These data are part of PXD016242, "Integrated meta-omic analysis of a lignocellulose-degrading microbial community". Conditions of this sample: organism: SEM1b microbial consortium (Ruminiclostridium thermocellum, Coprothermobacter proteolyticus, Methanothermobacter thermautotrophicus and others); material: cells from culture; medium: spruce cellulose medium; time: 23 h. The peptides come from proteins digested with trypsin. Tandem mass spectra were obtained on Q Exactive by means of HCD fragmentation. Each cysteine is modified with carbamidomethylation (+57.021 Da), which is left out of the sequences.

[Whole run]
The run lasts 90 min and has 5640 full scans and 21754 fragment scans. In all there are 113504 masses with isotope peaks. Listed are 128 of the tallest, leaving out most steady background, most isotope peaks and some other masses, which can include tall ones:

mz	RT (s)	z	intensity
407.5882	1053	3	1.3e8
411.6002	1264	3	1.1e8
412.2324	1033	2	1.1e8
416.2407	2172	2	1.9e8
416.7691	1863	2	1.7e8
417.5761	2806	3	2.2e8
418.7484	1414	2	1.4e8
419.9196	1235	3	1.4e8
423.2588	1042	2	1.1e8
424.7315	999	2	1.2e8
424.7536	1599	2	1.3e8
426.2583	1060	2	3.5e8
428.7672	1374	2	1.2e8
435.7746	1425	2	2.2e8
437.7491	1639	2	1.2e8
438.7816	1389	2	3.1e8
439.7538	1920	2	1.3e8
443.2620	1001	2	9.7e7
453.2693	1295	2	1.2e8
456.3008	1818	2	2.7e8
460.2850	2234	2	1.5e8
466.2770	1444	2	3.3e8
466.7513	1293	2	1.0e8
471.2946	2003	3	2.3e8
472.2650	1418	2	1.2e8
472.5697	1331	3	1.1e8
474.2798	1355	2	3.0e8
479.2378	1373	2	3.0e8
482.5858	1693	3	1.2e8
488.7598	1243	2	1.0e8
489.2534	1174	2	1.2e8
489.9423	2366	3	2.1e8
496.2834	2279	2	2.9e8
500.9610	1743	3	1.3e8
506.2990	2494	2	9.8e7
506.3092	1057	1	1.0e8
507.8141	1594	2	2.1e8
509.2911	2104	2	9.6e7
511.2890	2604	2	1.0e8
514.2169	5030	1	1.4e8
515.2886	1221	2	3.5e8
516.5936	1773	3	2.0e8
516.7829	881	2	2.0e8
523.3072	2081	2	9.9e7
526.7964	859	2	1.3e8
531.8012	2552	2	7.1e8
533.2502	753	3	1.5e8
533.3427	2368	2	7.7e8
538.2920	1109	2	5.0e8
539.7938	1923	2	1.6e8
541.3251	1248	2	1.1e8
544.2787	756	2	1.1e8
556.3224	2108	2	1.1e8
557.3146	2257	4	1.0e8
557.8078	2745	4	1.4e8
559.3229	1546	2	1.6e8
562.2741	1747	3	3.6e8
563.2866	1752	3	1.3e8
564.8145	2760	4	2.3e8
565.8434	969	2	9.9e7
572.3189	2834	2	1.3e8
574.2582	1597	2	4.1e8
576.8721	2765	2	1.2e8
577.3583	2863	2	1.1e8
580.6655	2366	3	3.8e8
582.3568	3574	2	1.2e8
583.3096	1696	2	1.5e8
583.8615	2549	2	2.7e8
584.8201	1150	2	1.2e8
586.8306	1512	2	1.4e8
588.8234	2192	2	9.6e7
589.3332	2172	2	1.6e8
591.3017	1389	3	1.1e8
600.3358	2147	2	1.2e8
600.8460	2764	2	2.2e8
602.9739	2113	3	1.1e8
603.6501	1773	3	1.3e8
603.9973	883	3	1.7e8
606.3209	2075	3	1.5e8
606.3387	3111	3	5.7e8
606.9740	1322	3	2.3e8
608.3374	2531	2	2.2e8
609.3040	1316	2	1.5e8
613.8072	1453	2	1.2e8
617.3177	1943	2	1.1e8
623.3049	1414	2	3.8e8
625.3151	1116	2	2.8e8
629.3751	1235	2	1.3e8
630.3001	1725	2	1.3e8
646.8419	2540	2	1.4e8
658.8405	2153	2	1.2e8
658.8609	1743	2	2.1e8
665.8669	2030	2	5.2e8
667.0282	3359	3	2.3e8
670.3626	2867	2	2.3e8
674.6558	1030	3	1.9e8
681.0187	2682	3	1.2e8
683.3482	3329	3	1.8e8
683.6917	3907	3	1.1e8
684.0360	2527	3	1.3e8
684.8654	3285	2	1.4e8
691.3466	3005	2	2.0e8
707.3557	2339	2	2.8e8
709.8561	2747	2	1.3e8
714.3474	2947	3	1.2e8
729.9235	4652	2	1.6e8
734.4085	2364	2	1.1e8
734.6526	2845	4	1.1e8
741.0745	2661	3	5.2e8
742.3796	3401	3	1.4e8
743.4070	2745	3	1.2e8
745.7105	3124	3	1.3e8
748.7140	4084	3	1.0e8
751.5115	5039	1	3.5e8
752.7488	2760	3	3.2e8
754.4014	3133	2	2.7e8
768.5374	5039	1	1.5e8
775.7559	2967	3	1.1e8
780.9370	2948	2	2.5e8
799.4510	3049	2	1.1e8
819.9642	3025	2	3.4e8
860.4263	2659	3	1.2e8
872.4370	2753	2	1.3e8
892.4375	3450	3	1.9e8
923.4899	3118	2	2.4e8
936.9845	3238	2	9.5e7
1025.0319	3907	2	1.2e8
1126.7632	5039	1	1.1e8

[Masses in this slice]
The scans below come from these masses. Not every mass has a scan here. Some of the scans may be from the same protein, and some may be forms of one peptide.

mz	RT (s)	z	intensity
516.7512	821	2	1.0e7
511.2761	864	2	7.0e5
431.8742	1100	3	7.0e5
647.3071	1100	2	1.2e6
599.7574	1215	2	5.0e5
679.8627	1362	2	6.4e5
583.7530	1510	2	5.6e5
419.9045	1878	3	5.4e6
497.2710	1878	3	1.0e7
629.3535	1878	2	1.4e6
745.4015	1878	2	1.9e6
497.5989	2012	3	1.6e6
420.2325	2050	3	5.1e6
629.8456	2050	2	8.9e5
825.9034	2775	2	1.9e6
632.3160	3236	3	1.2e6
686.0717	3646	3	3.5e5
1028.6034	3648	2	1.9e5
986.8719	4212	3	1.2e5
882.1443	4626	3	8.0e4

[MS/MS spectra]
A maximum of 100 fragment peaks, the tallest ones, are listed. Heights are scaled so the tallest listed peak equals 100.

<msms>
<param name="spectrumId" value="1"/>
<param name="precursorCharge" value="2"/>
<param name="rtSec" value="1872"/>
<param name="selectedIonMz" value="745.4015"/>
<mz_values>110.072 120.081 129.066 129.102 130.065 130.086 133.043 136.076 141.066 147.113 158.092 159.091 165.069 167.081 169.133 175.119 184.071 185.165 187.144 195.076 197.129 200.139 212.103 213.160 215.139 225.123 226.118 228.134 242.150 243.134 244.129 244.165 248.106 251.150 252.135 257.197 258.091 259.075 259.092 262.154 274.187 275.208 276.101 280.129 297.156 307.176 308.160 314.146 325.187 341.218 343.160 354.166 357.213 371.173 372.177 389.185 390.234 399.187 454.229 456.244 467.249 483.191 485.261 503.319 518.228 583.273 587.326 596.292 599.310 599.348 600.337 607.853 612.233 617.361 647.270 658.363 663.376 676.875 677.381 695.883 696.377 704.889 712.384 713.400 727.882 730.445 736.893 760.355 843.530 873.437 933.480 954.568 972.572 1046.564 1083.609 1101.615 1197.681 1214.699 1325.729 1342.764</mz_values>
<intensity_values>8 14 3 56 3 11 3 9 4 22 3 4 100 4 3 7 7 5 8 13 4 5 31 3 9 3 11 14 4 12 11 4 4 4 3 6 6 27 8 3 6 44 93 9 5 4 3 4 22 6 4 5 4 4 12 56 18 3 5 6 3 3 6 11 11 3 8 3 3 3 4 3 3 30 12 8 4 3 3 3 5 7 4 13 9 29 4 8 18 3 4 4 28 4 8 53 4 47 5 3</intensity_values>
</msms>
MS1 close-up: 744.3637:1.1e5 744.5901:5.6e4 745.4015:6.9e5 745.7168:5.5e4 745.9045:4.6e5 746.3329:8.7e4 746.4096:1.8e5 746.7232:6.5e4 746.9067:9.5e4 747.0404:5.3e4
Assigned peaks: 129.102 y1-H2O; 130.086 y1-NH3; 147.113 y1; 200.139 int(IN-CO); 212.103 b2-CH4SO; 215.139 int(LE-CO); 225.123 int(LE-H2O); 228.134 int(IN); 242.150 int(QL); 243.134 int(LE); 244.129 int(DK); 248.106 a2; 257.197 y2-H2O; 258.091 b2-H2O; 259.075 b2-NH3; 259.092 int(EE); 275.208 y2; 276.101 b2; 325.187 b3-CH4SO; 341.218 int(IIN); 343.160 int(NLD); 354.166 int(LEE-H2O); 357.213 y6-NH3^2; 371.173 b3-H2O; 372.177 int(LEE); 389.185 b3; 390.234 y3; 454.229 b4-CH4SO; 456.244 int(INLD); 485.261 int(LEEI); 503.319 y4; 518.228 b4; 583.273 b5-CH4SO; 599.348 y5-H2O; 600.337 y5-NH3; 607.853 y10^2; 617.361 y5; 647.270 b5; 713.400 p-CH4SO^2; 730.445 y6; 736.893 p-NH3^2; 760.355 b6; 843.530 y7; 873.437 b7; 954.568 y8-H2O; 972.572 y8; 1083.609 y9-H2O; 1101.615 y9; 1197.681 y10-NH3; 1214.699 y10; 1325.729 y11-NH3; 1342.764 y11
Possible peptides:
- M[Oxidation]QLEEIINLDKK, confident
From: Acetylornithine aminotransferase (argD, A3DGK8, Acetivibrio thermocellus)
Probably co-isolated: AGPLVGHTEAICTGTLAGANAVR [z=3] - 129.066 b2; 175.119 y1; 226.118 b3; 274.187 y2; 587.326 y6; 658.363 y7; 933.480 b10; 1046.564 b11

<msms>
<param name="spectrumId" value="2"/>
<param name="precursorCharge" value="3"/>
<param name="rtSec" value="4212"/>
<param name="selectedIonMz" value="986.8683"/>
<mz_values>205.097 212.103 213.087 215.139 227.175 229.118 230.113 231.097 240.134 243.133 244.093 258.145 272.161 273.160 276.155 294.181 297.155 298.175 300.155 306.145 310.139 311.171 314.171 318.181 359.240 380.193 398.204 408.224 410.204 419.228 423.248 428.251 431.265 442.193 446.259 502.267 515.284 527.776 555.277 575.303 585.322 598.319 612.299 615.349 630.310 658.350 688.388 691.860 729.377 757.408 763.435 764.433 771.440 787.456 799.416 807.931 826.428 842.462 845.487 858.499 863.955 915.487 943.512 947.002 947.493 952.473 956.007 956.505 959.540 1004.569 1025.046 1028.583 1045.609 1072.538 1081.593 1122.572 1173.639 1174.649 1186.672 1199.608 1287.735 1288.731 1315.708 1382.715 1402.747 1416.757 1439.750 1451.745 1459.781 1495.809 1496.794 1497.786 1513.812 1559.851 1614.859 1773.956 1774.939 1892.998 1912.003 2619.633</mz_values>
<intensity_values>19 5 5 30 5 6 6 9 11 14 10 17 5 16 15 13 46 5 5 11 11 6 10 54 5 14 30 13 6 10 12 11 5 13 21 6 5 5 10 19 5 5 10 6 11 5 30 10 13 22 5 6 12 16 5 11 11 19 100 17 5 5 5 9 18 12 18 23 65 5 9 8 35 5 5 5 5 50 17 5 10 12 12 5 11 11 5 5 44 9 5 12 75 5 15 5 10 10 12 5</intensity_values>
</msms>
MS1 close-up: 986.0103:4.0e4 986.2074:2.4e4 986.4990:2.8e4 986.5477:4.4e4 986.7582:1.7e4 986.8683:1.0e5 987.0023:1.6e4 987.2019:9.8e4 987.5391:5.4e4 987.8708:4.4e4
Assigned peaks: 240.134 int(GTV-H2O); 258.145 int(GTV); 297.155 b3-H2O; 298.175 int(SLP); 300.155 int(EIG); 314.171 int(DVV); 359.240 y3; 398.204 b4-H2O; 423.248 y7^2; 527.776 b10-H2O^2; 612.299 b6-H2O; 630.310 b6; 691.860 b14-H2O^2; 729.377 b7; 842.462 b8; 845.487 y7; 943.512 b9; 1028.583 y9-NH3; 1045.609 y9; 1072.538 b10; 1174.649 y10; 1287.735 y11; 1288.731 y11 M+1; 1382.715 b14-H2O; 1402.747 y12; 1459.781 y13; 1773.956 y17
Possible peptides:
- EGKTDVVITEIGGTVGDIESLPFLEAIR, probable
From: CTP synthase (pyrG, A3DGR3, Acetivibrio thermocellus)

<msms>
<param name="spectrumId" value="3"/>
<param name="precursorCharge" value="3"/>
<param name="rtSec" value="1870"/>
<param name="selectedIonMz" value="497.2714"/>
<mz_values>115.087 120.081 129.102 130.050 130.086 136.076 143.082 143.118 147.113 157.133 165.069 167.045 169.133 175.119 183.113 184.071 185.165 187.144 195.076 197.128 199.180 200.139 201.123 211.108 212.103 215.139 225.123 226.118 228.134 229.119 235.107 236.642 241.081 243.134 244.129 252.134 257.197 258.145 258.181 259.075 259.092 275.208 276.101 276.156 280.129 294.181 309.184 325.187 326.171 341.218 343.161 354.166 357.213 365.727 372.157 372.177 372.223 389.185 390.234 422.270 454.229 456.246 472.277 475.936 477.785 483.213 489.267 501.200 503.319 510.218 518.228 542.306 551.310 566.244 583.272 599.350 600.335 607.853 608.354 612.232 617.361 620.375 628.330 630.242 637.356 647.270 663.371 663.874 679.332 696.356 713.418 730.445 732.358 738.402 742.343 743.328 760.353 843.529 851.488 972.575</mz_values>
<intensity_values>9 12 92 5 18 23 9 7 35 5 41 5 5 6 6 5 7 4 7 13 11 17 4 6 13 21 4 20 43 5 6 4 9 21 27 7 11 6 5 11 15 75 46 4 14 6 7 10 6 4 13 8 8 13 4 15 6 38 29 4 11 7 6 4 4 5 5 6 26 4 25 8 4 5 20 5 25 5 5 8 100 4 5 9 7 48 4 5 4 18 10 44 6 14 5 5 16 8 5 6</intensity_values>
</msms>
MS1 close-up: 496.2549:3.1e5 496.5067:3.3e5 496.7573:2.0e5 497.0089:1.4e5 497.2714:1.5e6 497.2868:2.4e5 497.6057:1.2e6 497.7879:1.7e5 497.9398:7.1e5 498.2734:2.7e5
The same neutral mass as scan 1, at another charge and at about the same time. Recurring here: that scan's y2, y3, y4, y5, y6, y7, y8 and y10^2.
Assigned peaks: 129.102 y1-H2O; 130.086 y1-NH3; 147.113 y1; 200.139 int(IN-CO); 201.123 int(LD-CO); 212.103 b2-CH4SO; 215.139 int(LE-CO); 225.123 int(LE-H2O); 228.134 int(IN); 229.119 int(LD); 241.081 int(EE-H2O); 243.134 int(LE); 244.129 int(DK); 257.197 y2-H2O; 258.181 y2-NH3; 259.075 b2-NH3; 259.092 int(EE); 275.208 y2; 276.101 b2; 309.184 y5^2; 325.187 b3-CH4SO; 341.218 int(IIN); 343.161 int(NLD); 354.166 int(LEE-H2O); 357.213 y6-NH3^2; 365.727 y6^2; 372.157 b3-NH3; 372.177 int(LEE); 372.223 y3-H2O; 389.185 b3; 390.234 y3; 422.270 y7^2; 454.229 b4-CH4SO; 456.246 int(INLD); 475.936 p-CH4SO^3; 477.785 y8-H2O^2; 501.200 b4-NH3; 503.319 y4; 518.228 b4; 542.306 y9-H2O^2; 551.310 y9^2; 583.272 b5-CH4SO; 599.350 y5-H2O; 600.335 y5-NH3; 607.853 y10^2; 608.354 y10^2 M+1; 617.361 y5; 630.242 b5-NH3; 647.270 b5; 663.371 y11-NH3^2; 663.874 y11-NH3^2 M+1; 696.356 b6-CH4SO; 713.418 y6-NH3; 730.445 y6; 732.358 a6; 742.343 b6-H2O; 743.328 b6-NH3; 760.353 b6; 843.529 y7; 972.575 y8
Possible peptides:
- M[Oxidation]QLEEIINLDKK, confident
From: Acetylornithine aminotransferase (argD, A3DGK8, Acetivibrio thermocellus)

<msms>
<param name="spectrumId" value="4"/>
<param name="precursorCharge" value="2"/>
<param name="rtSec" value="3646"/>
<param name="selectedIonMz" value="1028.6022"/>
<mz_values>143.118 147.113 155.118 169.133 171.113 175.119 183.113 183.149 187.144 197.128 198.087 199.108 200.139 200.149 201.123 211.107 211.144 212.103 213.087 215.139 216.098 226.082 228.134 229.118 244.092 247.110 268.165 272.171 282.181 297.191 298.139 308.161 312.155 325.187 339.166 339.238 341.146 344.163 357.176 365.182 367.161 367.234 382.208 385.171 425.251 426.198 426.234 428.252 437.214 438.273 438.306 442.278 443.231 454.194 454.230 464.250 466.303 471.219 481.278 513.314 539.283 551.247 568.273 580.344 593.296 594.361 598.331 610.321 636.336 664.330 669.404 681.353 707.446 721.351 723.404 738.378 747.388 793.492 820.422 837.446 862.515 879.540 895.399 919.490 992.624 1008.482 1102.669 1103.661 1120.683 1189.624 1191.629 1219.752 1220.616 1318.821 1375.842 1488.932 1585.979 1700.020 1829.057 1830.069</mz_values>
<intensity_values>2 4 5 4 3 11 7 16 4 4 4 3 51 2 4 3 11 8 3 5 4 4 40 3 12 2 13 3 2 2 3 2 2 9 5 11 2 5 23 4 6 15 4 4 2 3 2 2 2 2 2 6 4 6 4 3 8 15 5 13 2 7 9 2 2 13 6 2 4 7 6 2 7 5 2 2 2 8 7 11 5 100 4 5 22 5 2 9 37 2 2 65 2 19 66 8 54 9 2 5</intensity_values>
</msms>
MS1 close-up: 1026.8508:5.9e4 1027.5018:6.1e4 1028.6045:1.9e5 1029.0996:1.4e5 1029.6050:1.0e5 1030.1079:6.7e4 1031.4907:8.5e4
Assigned peaks: 143.118 int(IG-CO); 171.113 int(IG); 175.119 y1; 183.149 int(PI-CO); 200.139 a2; 211.107 b2-NH3; 211.144 int(PI); 212.103 int(NP); 216.098 int(EN-CO); 226.082 int(EN-H2O); 228.134 b2; 244.092 int(EN); 268.165 int(PIG); 325.187 int(NPI); 339.166 b3-H2O; 341.146 int(ENP); 357.176 b3; 367.234 int(PIGV); 382.208 int(NPIG); 425.251 y4-NH3; 438.273 int(VQIP); 442.278 y4; 454.194 b4-NH3; 454.230 int(IENP); 466.303 int(PIGVV); 471.219 b4; 513.314 y5; 551.247 b5-NH3; 568.273 b5; 594.361 int(PIGVVQ); 664.330 b6-NH3; 669.404 y7; 681.353 b6; 721.351 b7-NH3; 738.378 b7; 793.492 y16^2; 820.422 b8-NH3; 837.446 b8; 862.515 y9-NH3; 879.540 y9; 919.490 b9-NH3; 992.624 y10; 1103.661 y11-NH3; 1120.683 y11; 1219.752 y12; 1318.821 y13; 1375.842 y14; 1488.932 y15; 1585.979 y16; 1700.020 y17; 1829.057 y18
Possible peptides:
- NIENPIGVVQIPLGVAGPLR, confident
From: 3-hydroxy-3-methylglutaryl-coenzyme A reductase (hmgA, O26662, Methanothermobacter thermautotrophicus)

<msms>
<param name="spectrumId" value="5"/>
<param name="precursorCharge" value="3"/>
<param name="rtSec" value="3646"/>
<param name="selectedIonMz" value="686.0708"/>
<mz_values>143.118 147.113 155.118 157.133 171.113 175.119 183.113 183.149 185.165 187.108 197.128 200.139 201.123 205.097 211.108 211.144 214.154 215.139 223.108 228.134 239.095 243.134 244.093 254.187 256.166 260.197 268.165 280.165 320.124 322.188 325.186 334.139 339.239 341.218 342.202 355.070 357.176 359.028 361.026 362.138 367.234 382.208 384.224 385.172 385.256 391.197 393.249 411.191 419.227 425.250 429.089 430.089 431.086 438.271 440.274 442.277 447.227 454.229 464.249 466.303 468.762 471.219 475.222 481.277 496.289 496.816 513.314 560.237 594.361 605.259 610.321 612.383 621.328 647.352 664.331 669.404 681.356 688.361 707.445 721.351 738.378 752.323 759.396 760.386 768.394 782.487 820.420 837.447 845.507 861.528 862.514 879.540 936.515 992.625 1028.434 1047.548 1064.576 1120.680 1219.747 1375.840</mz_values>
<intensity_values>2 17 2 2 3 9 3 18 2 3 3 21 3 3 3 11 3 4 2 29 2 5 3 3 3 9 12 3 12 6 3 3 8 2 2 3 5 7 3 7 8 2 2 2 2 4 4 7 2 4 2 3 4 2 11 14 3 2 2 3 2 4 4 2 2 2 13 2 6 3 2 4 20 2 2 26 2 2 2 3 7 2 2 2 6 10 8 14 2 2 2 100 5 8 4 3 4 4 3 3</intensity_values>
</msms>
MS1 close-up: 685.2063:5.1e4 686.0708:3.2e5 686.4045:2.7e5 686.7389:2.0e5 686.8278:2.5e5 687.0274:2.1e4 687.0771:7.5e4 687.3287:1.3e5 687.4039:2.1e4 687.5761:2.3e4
The same neutral mass as scan 4, in a different charge state and at about the same time. Shared peaks include scan 4's y4, y5, y7, y9, y10, y11, y12 and y14.
Assigned peaks: 143.118 int(IG-CO); 171.113 int(IG); 175.119 y1; 183.149 int(PI-CO); 200.139 a2; 211.108 b2-NH3; 211.144 int(PI); 215.139 int(IE-CO); 228.134 b2; 243.134 int(IE); 244.093 int(EN); 256.166 int(GVV); 268.165 int(PIG); 325.186 int(NPI); 341.218 int(VQI); 357.176 b3; 367.234 int(PIGV); 382.208 int(NPIG); 384.224 int(GVVQ); 385.256 y3; 425.250 y4-NH3; 438.271 int(VQIP); 440.274 y9^2; 442.277 y4; 454.229 int(IENP); 466.303 int(PIGVV); 471.219 b4; 496.289 y5-NH3; 496.816 y10^2; 513.314 y5; 594.361 int(PIGVVQ); 612.383 y6; 664.331 b6-NH3; 669.404 y7; 681.356 b6; 721.351 b7-NH3; 738.378 b7; 782.487 y8; 820.420 b8-NH3; 837.447 b8; 862.514 y9-NH3; 879.540 y9; 936.515 b9; 992.625 y10; 1047.548 b10-NH3; 1064.576 b10; 1120.680 y11; 1219.747 y12; 1375.840 y14
Possible peptides:
- NIENPIGVVQIPLGVAGPLR, confident
From: 3-hydroxy-3-methylglutaryl-coenzyme A reductase (hmgA, O26662, Methanothermobacter thermautotrophicus)

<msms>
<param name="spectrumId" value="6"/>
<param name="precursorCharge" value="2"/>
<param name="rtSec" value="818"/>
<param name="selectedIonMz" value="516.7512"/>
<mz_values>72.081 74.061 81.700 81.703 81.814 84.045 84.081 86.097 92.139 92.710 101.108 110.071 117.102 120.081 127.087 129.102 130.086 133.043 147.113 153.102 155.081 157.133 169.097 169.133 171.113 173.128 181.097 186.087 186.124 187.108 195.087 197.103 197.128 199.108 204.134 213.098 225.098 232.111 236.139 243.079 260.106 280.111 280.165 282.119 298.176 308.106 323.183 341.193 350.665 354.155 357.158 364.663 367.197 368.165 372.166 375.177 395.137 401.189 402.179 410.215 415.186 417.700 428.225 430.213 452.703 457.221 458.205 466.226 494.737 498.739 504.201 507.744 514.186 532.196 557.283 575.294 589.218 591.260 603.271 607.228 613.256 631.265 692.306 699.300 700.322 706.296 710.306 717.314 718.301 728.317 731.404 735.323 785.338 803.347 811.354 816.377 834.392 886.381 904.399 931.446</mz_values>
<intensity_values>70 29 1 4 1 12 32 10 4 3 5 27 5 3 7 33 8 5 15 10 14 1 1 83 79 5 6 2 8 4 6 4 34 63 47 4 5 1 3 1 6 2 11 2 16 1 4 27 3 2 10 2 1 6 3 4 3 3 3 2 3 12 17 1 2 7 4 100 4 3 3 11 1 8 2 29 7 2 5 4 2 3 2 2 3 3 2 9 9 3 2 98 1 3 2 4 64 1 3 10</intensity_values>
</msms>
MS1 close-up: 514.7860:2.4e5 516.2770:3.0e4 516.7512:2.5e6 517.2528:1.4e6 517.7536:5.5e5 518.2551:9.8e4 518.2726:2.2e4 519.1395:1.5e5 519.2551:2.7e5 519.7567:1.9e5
Assigned peaks: 72.081 V immonium; 74.061 a1; 84.081 K-NH3 immonium; 101.108 K immonium; 110.071 H immonium; 120.081 F immonium; 129.102 y1-H2O; 130.086 y1-NH3; 133.043 C(cam) immonium; 147.113 y1; 169.133 int(PV-CO); 171.113 a2; 181.097 b2-H2O; 186.124 y2-H2O; 187.108 y2-NH3; 195.087 int(HG); 197.103 int(SH-CO); 197.128 int(PV); 199.108 b2; 204.134 y2; 225.098 int(SH); 232.111 int(VC-CO); 260.106 int(VC); 280.111 int(CF-CO); 280.165 b3-H2O; 282.119 int(SHG); 298.176 b3; 308.106 int(CF); 323.183 y3-H2O; 341.193 y3; 354.155 int(FSH-H2O); 357.158 int(PVC); 368.165 y6^2; 372.166 int(FSH); 395.137 int(CFS); 410.215 y4-H2O; 415.186 b7^2; 417.700 y7^2; 428.225 y4; 430.213 a4; 457.221 y8-H2O^2; 458.205 b4; 466.226 y8^2; 507.744 p-H2O^2; 532.196 int(CFSH); 557.283 y5-H2O; 575.294 y5; 591.260 int(PVCFS); 692.306 b6; 717.314 y6-H2O; 718.301 y6-NH3; 728.317 int(PVCFSH); 735.323 y6; 811.354 b7-H2O; 816.377 y7-H2O; 834.392 y7; 886.381 b8; 931.446 y8
Possible peptides:
- TPVCFSHGK, confident
From: Acetylornithine aminotransferase (argD, A3DGK8, Acetivibrio thermocellus)

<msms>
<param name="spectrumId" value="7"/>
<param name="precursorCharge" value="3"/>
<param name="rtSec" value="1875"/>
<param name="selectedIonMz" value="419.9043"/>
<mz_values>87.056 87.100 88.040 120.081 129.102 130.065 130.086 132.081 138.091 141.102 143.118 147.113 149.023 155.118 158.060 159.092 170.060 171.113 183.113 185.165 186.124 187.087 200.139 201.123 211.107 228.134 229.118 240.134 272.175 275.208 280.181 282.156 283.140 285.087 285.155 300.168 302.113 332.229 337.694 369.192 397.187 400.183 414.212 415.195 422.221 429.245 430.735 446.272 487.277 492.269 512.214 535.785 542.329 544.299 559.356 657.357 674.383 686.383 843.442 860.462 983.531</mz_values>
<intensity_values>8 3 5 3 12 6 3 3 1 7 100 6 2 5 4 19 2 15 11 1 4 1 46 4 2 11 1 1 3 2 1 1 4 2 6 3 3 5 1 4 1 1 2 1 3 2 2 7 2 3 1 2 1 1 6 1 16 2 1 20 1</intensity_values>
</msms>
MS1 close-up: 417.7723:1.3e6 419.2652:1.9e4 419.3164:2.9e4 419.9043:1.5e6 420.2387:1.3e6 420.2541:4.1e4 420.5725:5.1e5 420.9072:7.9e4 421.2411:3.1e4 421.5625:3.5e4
Assigned peaks: 87.056 N immonium; 88.040 D immonium; 129.102 y1-H2O; 130.086 y1-NH3; 143.118 a2; 147.113 y1; 159.092 W immonium; 171.113 b2; 186.124 int(GK); 200.139 int(IN-CO); 201.123 int(DI-CO); 228.134 int(IN); 229.118 int(DI); 275.208 y2; 280.181 y5^2; 285.155 b3; 300.168 int(NGK); 302.113 int(WD); 332.229 y3; 337.694 y6^2; 400.183 int(DING); 414.212 int(NLW); 415.195 int(LWD); 422.221 y7-NH3^2; 429.245 y4-NH3; 430.735 y7^2; 446.272 y4; 487.277 y8^2; 535.785 y9-NH3^2; 542.329 y5-NH3; 544.299 y9^2; 559.356 y5; 657.357 y6-NH3; 674.383 y6; 843.442 y7-NH3; 860.462 y7
Possible peptides:
- GINLWDINGKK, confident
From: Acetylornithine aminotransferase (argD, A3DGK8, Acetivibrio thermocellus)

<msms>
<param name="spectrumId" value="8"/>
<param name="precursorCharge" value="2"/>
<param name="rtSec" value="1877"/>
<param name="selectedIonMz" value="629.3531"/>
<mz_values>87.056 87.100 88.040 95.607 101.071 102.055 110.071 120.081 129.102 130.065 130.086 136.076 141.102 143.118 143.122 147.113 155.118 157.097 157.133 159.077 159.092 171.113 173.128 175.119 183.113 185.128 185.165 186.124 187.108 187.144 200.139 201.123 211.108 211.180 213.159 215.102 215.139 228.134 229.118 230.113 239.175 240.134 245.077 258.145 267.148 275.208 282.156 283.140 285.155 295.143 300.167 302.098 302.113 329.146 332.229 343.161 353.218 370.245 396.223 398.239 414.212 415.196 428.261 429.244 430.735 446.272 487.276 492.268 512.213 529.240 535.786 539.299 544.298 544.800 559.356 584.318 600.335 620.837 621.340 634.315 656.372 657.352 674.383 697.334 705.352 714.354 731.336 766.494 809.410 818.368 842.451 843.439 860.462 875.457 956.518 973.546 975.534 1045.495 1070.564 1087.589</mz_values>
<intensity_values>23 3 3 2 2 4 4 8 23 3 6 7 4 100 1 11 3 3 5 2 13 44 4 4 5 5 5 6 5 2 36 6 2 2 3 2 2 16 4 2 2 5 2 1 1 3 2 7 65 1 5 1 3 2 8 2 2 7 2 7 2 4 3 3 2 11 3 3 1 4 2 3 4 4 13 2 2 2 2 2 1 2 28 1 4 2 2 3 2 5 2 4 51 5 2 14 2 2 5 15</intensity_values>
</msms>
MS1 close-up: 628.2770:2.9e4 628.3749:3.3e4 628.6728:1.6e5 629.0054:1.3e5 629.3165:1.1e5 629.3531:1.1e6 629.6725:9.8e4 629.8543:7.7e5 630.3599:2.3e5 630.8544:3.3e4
The same neutral mass as scan 7, at another charge and at about the same time. Shared peaks include scan 7's y3, y4, y5, y6, y7, y7^2, y8^2 and y9^2.
Assigned peaks: 87.056 N immonium; 88.040 D immonium; 129.102 y1-H2O; 130.086 y1-NH3; 143.118 a2; 147.113 y1; 159.092 W immonium; 171.113 b2; 186.124 int(GK); 200.139 int(IN-CO); 201.123 int(DI-CO); 228.134 int(IN); 229.118 int(DI); 267.148 b3-H2O; 275.208 y2; 285.155 b3; 300.167 int(NGK); 302.113 int(WD); 332.229 y3; 343.161 int(DIN); 370.245 a4; 398.239 b4; 414.212 int(NLW); 415.196 int(LWD); 428.261 y4-H2O; 429.244 y4-NH3; 430.735 y7^2; 446.272 y4; 487.276 y8^2; 529.240 int(NLWD); 535.786 y9-NH3^2; 544.298 y9^2; 544.800 y9^2 M+1; 559.356 y5; 584.318 b5; 620.837 p-NH3^2; 621.340 p-NH3^2 M+1; 656.372 y6-H2O; 657.352 y6-NH3; 674.383 y6; 842.451 y7-H2O; 843.439 y7-NH3; 860.462 y7; 956.518 y8-NH3; 973.546 y8; 1070.564 y9-NH3; 1087.589 y9
Possible peptides:
- GINLWDINGKK, confident
From: Acetylornithine aminotransferase (argD, A3DGK8, Acetivibrio thermocellus)

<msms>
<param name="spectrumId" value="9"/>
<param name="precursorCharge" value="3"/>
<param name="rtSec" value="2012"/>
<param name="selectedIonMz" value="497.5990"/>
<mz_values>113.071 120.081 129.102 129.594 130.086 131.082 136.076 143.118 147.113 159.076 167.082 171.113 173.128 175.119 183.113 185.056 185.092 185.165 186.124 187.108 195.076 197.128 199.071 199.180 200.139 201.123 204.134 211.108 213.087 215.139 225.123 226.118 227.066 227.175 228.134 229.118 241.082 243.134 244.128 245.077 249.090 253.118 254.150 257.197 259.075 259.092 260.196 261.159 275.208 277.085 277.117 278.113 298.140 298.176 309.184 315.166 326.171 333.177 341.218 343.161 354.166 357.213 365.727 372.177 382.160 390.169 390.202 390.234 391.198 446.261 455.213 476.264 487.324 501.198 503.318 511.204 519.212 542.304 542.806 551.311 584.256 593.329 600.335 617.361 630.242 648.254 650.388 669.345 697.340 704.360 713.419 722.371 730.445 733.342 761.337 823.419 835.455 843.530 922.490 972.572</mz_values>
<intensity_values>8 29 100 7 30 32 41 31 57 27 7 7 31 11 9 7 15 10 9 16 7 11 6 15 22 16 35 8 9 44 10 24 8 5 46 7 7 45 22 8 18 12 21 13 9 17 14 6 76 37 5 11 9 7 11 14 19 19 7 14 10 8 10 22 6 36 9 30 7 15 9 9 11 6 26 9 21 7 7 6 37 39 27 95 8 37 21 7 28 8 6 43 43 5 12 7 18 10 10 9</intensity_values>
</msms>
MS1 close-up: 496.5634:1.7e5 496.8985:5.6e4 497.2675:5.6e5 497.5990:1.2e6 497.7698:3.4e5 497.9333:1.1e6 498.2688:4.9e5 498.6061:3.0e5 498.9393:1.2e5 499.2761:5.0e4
Against scan 3, the neutral mass is about 0.98 Da heavier. Recurring here: that scan's y4, y5, y5^2, y6, y6^2, y7, y8 and y9^2. Moved by the same mass: scan 3's b2 to 277.085, b3 to 390.169, b4 to 519.212, b5 to 648.254, b6 to 761.337.
Assigned peaks: 129.102 y1-H2O; 129.594 y2-NH3^2; 130.086 y1-NH3; 147.113 y1; 187.108 y3-NH3^2; 213.087 b2-CH4SO; 249.090 a2; 257.197 y2-H2O; 259.075 b2-H2O; 275.208 y2; 277.085 b2; 309.184 y5^2; 326.171 b3-CH4SO; 341.218 int(IIN); 343.161 int(NLD); 354.166 int(Q[Deamidated]LE-H2O); 357.213 y6-NH3^2; 365.727 y6^2; 372.177 int(Q[Deamidated]LE); 390.169 b3; 390.234 y3; 455.213 b4-CH4SO; 476.264 p-CH4SO^3; 501.198 b4-H2O; 503.318 y4; 519.212 b4; 542.304 y9-H2O^2; 542.806 y9-H2O^2 M+1; 551.311 y9^2; 584.256 b5-CH4SO; 600.335 y5-NH3; 617.361 y5; 630.242 b5-H2O; 648.254 b5; 697.340 b6-CH4SO; 713.419 y6-NH3; 730.445 y6; 733.342 a6; 761.337 b6; 843.530 y7; 972.572 y8
Possible peptides:
- M[Oxidation]Q[Deamidated]LEEIINLDKK, confident
From: Acetylornithine aminotransferase (argD, A3DGK8, Acetivibrio thermocellus)

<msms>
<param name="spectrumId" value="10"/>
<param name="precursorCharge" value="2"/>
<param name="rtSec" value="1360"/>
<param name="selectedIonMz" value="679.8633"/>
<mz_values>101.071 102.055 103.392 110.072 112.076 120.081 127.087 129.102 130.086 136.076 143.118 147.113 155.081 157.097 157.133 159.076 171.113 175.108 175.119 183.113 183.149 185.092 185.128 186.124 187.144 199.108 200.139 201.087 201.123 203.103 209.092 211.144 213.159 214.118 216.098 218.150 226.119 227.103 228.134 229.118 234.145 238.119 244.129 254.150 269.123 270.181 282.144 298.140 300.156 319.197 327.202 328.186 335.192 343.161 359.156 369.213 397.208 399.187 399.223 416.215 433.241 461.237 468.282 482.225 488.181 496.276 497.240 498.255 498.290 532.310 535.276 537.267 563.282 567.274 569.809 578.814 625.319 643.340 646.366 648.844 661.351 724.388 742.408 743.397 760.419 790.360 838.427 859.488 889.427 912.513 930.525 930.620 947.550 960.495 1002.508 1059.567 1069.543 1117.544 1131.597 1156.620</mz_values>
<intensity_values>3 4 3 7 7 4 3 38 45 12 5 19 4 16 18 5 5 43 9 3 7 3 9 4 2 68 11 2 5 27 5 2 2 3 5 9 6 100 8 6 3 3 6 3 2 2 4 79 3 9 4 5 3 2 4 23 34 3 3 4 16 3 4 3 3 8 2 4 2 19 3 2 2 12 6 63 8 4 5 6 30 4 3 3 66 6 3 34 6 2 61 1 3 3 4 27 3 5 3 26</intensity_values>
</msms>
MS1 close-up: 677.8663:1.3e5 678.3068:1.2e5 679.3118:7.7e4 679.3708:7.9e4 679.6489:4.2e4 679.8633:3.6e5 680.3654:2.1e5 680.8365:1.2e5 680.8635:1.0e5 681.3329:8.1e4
Assigned peaks: 102.055 E immonium; 129.102 y1-H2O; 130.086 y1-NH3; 143.118 int(AV-CO); 147.113 y1; 171.113 int(AV); 175.108 a2; 185.092 b2-H2O; 186.124 int(VN-CO); 199.108 int(TP); 200.139 y2-H2O; 201.087 int(EA); 201.123 y2-NH3; 203.103 b2; 209.092 int(PE-H2O); 214.118 int(VN); 216.098 int(NT); 218.150 y2; 227.103 int(PE); 229.118 int(VE); 270.181 int(AVV); 282.144 b3-H2O; 298.140 int(PEA); 300.156 b3; 319.197 y3; 328.186 int(VVE); 343.161 int(EVN); 397.208 int(PEAV); 399.187 int(TPEA); 399.223 int(EAVV); 416.215 y4-NH3; 433.241 y4; 482.225 b5-H2O; 496.276 int(PEAVV); 532.310 y5; 569.809 y11-H2O^2; 578.814 y11^2; 625.319 int(PEAVVE); 643.340 y6-H2O; 661.351 y6; 742.408 y7-H2O; 743.397 y7-NH3; 760.419 y7; 859.488 y8; 912.513 y9-H2O; 930.525 y9; 1059.567 y10; 1156.620 y11
Possible peptides:
- TTPEAVVEVNTAK, confident
From: 3-hydroxy-3-methylglutaryl-coenzyme A reductase (hmgA, O26662, Methanothermobacter thermautotrophicus)

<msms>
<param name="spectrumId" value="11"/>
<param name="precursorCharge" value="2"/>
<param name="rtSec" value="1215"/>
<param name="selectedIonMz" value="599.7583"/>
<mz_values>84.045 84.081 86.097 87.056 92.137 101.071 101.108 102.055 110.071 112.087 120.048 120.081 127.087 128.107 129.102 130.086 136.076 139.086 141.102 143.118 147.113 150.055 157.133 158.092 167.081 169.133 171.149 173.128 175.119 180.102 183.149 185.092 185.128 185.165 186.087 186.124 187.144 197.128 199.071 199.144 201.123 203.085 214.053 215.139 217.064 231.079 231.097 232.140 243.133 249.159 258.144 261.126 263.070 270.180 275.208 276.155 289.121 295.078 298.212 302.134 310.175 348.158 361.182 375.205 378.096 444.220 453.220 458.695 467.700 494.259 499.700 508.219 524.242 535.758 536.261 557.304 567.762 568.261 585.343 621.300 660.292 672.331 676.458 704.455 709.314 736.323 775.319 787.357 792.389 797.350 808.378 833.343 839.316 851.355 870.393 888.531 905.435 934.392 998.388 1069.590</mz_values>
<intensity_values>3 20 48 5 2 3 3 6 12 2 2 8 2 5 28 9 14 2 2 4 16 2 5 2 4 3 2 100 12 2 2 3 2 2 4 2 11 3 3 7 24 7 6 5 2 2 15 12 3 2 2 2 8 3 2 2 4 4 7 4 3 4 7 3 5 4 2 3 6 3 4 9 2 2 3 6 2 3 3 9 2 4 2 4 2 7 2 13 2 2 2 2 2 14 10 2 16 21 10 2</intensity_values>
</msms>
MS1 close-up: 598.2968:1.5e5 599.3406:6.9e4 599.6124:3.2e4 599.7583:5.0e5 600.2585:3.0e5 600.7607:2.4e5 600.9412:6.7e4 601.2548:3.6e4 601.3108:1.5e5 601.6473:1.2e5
Assigned peaks: 84.045 E-H2O immonium; 86.097 L/I immonium; 102.055 E immonium; 112.087 R-NH3 immonium; 158.092 y1-NH3; 173.128 a2; 175.119 y1; 201.123 b2; 232.140 y2; 348.158 b3; 361.182 y3; 378.096 int(M[Oxidation]DD); 444.220 y4-CH4SO; 467.700 y8-CH4SO^2; 499.700 y8^2; 508.219 y4; 557.304 y5-CH4SO; 621.300 y5; 672.331 y6-CH4SO; 736.323 y6; 787.357 y7-CH4SO; 833.343 y7-H2O; 851.355 y7; 934.392 y8-CH4SO; 998.388 y8
Possible peptides:
- SIM[Oxidation]DDLM[Oxidation]EGR, confident
From: 3-hydroxy-3-methylglutaryl-coenzyme A reductase (hmgA, O26662, Methanothermobacter thermautotrophicus)

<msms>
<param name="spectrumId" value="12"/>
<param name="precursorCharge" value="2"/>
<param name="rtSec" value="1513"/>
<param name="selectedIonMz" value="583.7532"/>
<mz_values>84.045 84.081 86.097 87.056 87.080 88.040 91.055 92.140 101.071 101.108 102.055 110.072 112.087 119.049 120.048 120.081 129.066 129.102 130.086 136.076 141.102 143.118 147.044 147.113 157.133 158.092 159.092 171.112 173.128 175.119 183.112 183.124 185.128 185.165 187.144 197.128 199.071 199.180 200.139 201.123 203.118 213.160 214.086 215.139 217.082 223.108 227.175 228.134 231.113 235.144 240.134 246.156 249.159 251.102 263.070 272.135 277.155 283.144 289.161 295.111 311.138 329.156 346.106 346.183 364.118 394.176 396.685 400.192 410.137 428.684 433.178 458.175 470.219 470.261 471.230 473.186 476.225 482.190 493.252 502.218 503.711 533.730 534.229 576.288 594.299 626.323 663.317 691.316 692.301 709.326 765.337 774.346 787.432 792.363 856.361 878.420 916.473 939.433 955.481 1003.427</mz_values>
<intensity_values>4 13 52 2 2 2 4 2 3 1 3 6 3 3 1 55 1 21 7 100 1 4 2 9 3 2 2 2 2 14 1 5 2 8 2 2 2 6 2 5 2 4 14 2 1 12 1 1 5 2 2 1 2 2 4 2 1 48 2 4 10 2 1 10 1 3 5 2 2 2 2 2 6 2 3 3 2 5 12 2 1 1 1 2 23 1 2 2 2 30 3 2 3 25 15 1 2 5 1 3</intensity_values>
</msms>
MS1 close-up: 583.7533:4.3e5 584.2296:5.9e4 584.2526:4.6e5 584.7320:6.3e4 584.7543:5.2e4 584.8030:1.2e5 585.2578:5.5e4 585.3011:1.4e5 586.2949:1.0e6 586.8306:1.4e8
Assigned peaks: 87.056 N immonium; 112.087 R-NH3 immonium; 120.081 F immonium; 136.076 Y immonium; 158.092 y1-NH3; 175.119 y1; 199.071 int(N[Deamidated]T-H2O); 217.082 int(N[Deamidated]T); 263.070 int(M[Oxidation]N[Deamidated]); 272.135 y2-NH3; 283.144 a2; 289.161 y2; 295.111 int(FM[Oxidation]); 311.138 b2; 329.156 y3-NH3; 346.106 int(M[Oxidation]N[Deamidated]T-H2O); 346.183 y3; 364.118 int(M[Oxidation]N[Deamidated]T); 394.176 b3-CH4SO; 396.685 y7-CH4SO^2; 410.137 int(FM[Oxidation]N[Deamidated]); 428.684 y7^2; 458.175 b3; 470.219 y8-CH4SO^2; 476.225 y4-NH3; 493.252 y4; 502.218 y8^2; 576.288 y5-H2O; 594.299 y5; 691.316 y6-H2O; 692.301 y6-NH3; 709.326 y6; 792.363 y7-CH4SO; 856.361 y7; 939.433 y8-CH4SO; 1003.427 y8
Possible peptides:
- YFM[Oxidation]N[Deamidated]TFGNR, confident
From: Acetylornithine aminotransferase (argD, A3DGK8, Acetivibrio thermocellus)

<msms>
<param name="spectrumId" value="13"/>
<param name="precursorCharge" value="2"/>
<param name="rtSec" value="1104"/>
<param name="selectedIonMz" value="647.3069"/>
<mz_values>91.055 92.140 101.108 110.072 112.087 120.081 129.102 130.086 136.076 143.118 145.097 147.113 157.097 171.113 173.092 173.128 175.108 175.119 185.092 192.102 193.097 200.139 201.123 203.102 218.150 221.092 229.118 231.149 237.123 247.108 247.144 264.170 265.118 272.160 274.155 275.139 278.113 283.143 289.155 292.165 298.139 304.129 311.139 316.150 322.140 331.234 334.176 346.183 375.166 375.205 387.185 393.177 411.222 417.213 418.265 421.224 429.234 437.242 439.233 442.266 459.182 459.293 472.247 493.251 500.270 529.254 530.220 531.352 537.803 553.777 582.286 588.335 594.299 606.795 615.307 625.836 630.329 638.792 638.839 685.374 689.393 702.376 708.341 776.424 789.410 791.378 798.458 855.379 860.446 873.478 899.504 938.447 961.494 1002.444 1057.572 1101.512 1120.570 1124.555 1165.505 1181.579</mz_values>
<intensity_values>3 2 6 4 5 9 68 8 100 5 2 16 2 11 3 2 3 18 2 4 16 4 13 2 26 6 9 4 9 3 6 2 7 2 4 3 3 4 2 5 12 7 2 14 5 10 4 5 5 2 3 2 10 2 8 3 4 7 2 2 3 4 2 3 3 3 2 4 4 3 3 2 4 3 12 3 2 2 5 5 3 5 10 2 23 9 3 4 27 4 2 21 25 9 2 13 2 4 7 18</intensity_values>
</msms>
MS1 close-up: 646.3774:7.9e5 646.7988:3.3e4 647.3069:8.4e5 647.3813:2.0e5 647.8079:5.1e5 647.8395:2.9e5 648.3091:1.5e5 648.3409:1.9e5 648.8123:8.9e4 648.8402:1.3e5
Compared with scan 12, the neutral mass is about 127.11 Da heavier. Recurring here: that scan's y1, y3, y4 and y5.
Assigned peaks: 101.108 a1; 112.087 R-NH3 immonium; 120.081 F immonium; 136.076 Y immonium; 175.119 y1; 264.170 a2; 274.155 b2-H2O; 275.139 b2-NH3; 292.165 b2; 346.183 y3; 421.224 b3-H2O; 439.233 b3; 493.251 y4; 594.299 y5; 615.307 p-CH4SO^2; 638.792 p-NH3^2; 708.341 y6; 791.378 y7-CH4SO; 855.379 y7; 938.447 y8-CH4SO; 1002.444 y8; 1101.512 y9-CH4SO; 1165.505 y9
Possible peptides:
- KYFM[Oxidation]NTFGNR, confident
From: Acetylornithine aminotransferase (argD, A3DGK8, Acetivibrio thermocellus)
Probably co-isolated: IGYTASNEQIAK [z=2] - 147.113 y1; 171.113 b2; 218.150 y2; 331.234 y3; 334.176 b3; 459.293 y4; 588.335 y5; 702.376 y6; 789.410 y7; 860.446 y8; 961.494 y9; 1124.555 y10; 1181.579 y11

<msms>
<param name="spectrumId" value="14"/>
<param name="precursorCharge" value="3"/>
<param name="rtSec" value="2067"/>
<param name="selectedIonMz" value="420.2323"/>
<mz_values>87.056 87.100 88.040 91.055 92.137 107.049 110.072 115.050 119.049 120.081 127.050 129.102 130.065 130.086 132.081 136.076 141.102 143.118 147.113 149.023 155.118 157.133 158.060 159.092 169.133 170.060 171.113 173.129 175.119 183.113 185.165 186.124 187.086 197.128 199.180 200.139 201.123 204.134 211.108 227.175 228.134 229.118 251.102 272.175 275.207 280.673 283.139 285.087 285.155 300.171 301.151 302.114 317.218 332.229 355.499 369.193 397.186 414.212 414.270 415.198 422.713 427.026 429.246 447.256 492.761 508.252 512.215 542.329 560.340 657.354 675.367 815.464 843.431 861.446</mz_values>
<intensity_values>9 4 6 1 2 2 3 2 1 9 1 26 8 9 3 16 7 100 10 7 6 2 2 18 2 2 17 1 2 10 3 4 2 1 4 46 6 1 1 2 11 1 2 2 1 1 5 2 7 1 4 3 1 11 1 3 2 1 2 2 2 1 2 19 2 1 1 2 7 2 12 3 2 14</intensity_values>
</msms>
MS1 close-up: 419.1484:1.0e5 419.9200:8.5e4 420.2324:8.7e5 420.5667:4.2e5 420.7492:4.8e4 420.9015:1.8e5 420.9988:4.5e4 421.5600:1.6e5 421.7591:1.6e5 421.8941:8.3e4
Relative to scan 8, the neutral mass is about 0.98 Da heavier. Recurring here: scan 8's b2, b3, y1, y2 and y3. Shifted by that mass: that scan's y4 to 447.256, y5 to 560.340, y6 to 675.367, y7 to 861.446.
Assigned peaks: 87.056 N immonium; 88.040 D immonium; 129.102 y1-H2O; 130.086 y1-NH3; 143.118 a2; 147.113 y1; 159.092 W immonium; 171.113 b2; 186.124 int(GK); 200.139 int(IN-CO); 201.123 int(DI-CO); 228.134 int(IN); 229.118 int(DI); 272.175 int(LW-CO); 275.207 y2; 280.673 y5^2; 285.155 b3; 300.171 int(LW); 301.151 int(N[Deamidated]GK); 302.114 int(WD); 332.229 y3; 414.212 int(NLW); 415.198 int(LWD); 422.713 y7-NH3^2; 429.246 y4-H2O; 447.256 y4; 560.340 y5; 657.354 y6-H2O; 675.367 y6; 843.431 y7-H2O; 861.446 y7
Possible peptides:
- GINLWDIN[Deamidated]GKK, confident
From: Acetylornithine aminotransferase (argD, A3DGK8, Acetivibrio thermocellus)

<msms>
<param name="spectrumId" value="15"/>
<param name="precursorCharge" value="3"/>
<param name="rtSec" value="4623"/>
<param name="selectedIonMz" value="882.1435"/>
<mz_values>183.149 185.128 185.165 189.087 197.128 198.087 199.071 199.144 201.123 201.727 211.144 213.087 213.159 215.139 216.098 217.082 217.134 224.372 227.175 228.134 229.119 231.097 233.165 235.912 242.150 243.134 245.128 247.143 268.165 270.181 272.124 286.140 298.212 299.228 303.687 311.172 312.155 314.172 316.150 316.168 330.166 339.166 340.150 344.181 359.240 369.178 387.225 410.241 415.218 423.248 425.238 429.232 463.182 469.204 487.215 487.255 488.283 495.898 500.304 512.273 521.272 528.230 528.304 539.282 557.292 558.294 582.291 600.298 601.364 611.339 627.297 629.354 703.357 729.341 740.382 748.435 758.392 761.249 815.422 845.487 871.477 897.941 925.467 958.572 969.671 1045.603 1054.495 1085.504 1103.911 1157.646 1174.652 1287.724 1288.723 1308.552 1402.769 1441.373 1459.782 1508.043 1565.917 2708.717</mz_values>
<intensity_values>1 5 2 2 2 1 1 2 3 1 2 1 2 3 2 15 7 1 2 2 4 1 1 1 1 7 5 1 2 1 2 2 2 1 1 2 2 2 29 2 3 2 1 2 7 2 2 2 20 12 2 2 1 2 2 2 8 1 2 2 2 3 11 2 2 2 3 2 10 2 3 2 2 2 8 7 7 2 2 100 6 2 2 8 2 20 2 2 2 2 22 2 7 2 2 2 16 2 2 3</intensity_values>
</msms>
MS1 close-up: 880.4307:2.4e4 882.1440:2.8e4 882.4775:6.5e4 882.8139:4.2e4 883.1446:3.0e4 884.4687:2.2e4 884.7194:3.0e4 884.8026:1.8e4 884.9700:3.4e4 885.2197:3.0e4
Relative to scan 2, this peptide measures about 314.17 Da lighter. The peaks in common include that scan's y3, y7, y7^2, y9, y10, y11, y12 and y13.
Assigned peaks: 183.149 int(LP-CO); 185.128 int(AI); 185.165 int(VI-CO); 189.087 a2; 197.128 int(IT-H2O); 198.087 int(GGT-H2O); 199.071 b2-H2O; 199.144 int(VV); 201.123 int(TV); 211.144 int(LP); 213.087 int(TE-H2O); 213.159 int(VI); 215.139 int(IT); 216.098 int(GGT); 217.082 b2; 217.134 int(PF-CO); 228.134 int(IGG); 229.119 int(DI); 231.097 int(TE); 243.134 int(EI); 245.128 int(PF); 272.124 int(VGD); 286.140 int(GDI); 312.155 int(IES-H2O); 314.172 int(DVV); 316.150 b3; 330.166 int(IES); 344.181 int(ITE); 359.240 y3; 387.225 a4; 415.218 b4; 423.248 y7^2; 487.255 int(PFLE); 488.283 y4; 500.304 a5; 528.304 b5; 558.294 int(PFLEA); 601.364 y5; 611.339 b6-H2O; 629.354 b6; 740.382 b7-H2O; 748.435 y6; 758.392 b7; 845.487 y7; 871.477 b8; 958.572 y8; 1045.603 y9; 1174.652 y10; 1287.724 y11; 1402.769 y12; 1459.782 y13
Possible peptides:
- TDVVITEIGGTVGDIESLPFLEAIR, confident
From: CTP synthase (pyrG, A3DGR3, Acetivibrio thermocellus)

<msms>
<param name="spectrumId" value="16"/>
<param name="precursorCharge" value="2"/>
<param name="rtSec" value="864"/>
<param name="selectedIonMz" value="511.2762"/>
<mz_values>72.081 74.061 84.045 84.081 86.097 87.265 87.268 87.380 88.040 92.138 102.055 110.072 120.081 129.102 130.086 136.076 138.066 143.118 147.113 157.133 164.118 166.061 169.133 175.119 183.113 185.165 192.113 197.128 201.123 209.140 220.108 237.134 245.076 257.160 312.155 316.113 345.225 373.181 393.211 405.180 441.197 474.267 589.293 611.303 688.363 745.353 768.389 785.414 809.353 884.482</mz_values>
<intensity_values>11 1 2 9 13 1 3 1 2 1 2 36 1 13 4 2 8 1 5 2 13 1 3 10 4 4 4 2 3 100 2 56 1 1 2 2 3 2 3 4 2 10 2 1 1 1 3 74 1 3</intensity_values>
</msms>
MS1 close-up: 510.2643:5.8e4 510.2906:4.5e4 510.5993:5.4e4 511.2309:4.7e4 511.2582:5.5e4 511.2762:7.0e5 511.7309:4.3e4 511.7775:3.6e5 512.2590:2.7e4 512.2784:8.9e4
Assigned peaks: 72.081 V immonium; 84.045 E-H2O immonium; 88.040 D immonium; 102.055 E immonium; 110.072 H immonium; 169.133 int(VP-CO); 175.119 y1; 197.128 int(VP); 209.140 a2; 237.134 b2; 245.076 int(DE); 257.160 y2-NH3; 312.155 int(PVD); 316.113 int(DEA); 345.225 y3; 393.211 y7^2; 441.197 int(PVDE); 474.267 y4; 589.293 y5; 611.303 int(PVDEAV); 688.363 y6; 768.389 y7-NH3; 785.414 y7; 884.482 y8
Possible peptides:
- HVPVDEAVR, confident
From: 3-hydroxy-3-methylglutaryl-coenzyme A reductase (hmgA, O26662, Methanothermobacter thermautotrophicus)

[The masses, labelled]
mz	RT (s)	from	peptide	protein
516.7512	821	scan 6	TPVCFSHGK	argD
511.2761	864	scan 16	HVPVDEAVR	hmgA
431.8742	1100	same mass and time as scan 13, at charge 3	KYFM[Oxidation]NTFGNR	argD
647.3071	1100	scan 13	KYFM[Oxidation]NTFGNR	argD
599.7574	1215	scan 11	SIM[Oxidation]DDLM[Oxidation]EGR	hmgA
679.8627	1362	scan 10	TTPEAVVEVNTAK	hmgA
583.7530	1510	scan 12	YFM[Oxidation]N[Deamidated]TFGNR	argD
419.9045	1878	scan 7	GINLWDINGKK	argD
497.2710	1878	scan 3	M[Oxidation]QLEEIINLDKK	argD
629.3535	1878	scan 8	GINLWDINGKK	argD
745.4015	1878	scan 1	M[Oxidation]QLEEIINLDKK	argD
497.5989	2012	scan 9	M[Oxidation]Q[Deamidated]LEEIINLDKK	argD
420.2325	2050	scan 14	GINLWDIN[Deamidated]GKK	argD
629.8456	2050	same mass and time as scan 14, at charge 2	GINLWDIN[Deamidated]GKK	argD
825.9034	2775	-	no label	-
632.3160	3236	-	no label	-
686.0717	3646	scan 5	NIENPIGVVQIPLGVAGPLR	hmgA
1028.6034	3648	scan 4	NIENPIGVVQIPLGVAGPLR	hmgA
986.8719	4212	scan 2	EGKTDVVITEIGGTVGDIESLPFLEAIR	pyrG
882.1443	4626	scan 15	TDVVITEIGGTVGDIESLPFLEAIR	pyrG

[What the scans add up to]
- Scans 1, 3, 6, 7, 8, 9, 12, 13 and 14: 5 peptides of Acetylornithine aminotransferase (argD, A3DGK8, Acetivibrio thermocellus). These scans cover residues 1-41 of its 400 residues.
- Scans 2 and 15: 2 peptides of CTP synthase (pyrG, A3DGR3, Acetivibrio thermocellus). These scans cover residues 133-160 of its 542 residues.
- Scans 4, 5, 10, 11 and 16: 4 peptides of 3-hydroxy-3-methylglutaryl-coenzyme A reductase (hmgA, O26662, Methanothermobacter thermautotrophicus). These scans cover residues 2-11, 20-28, 59-78 and 258-270 of its 397 residues.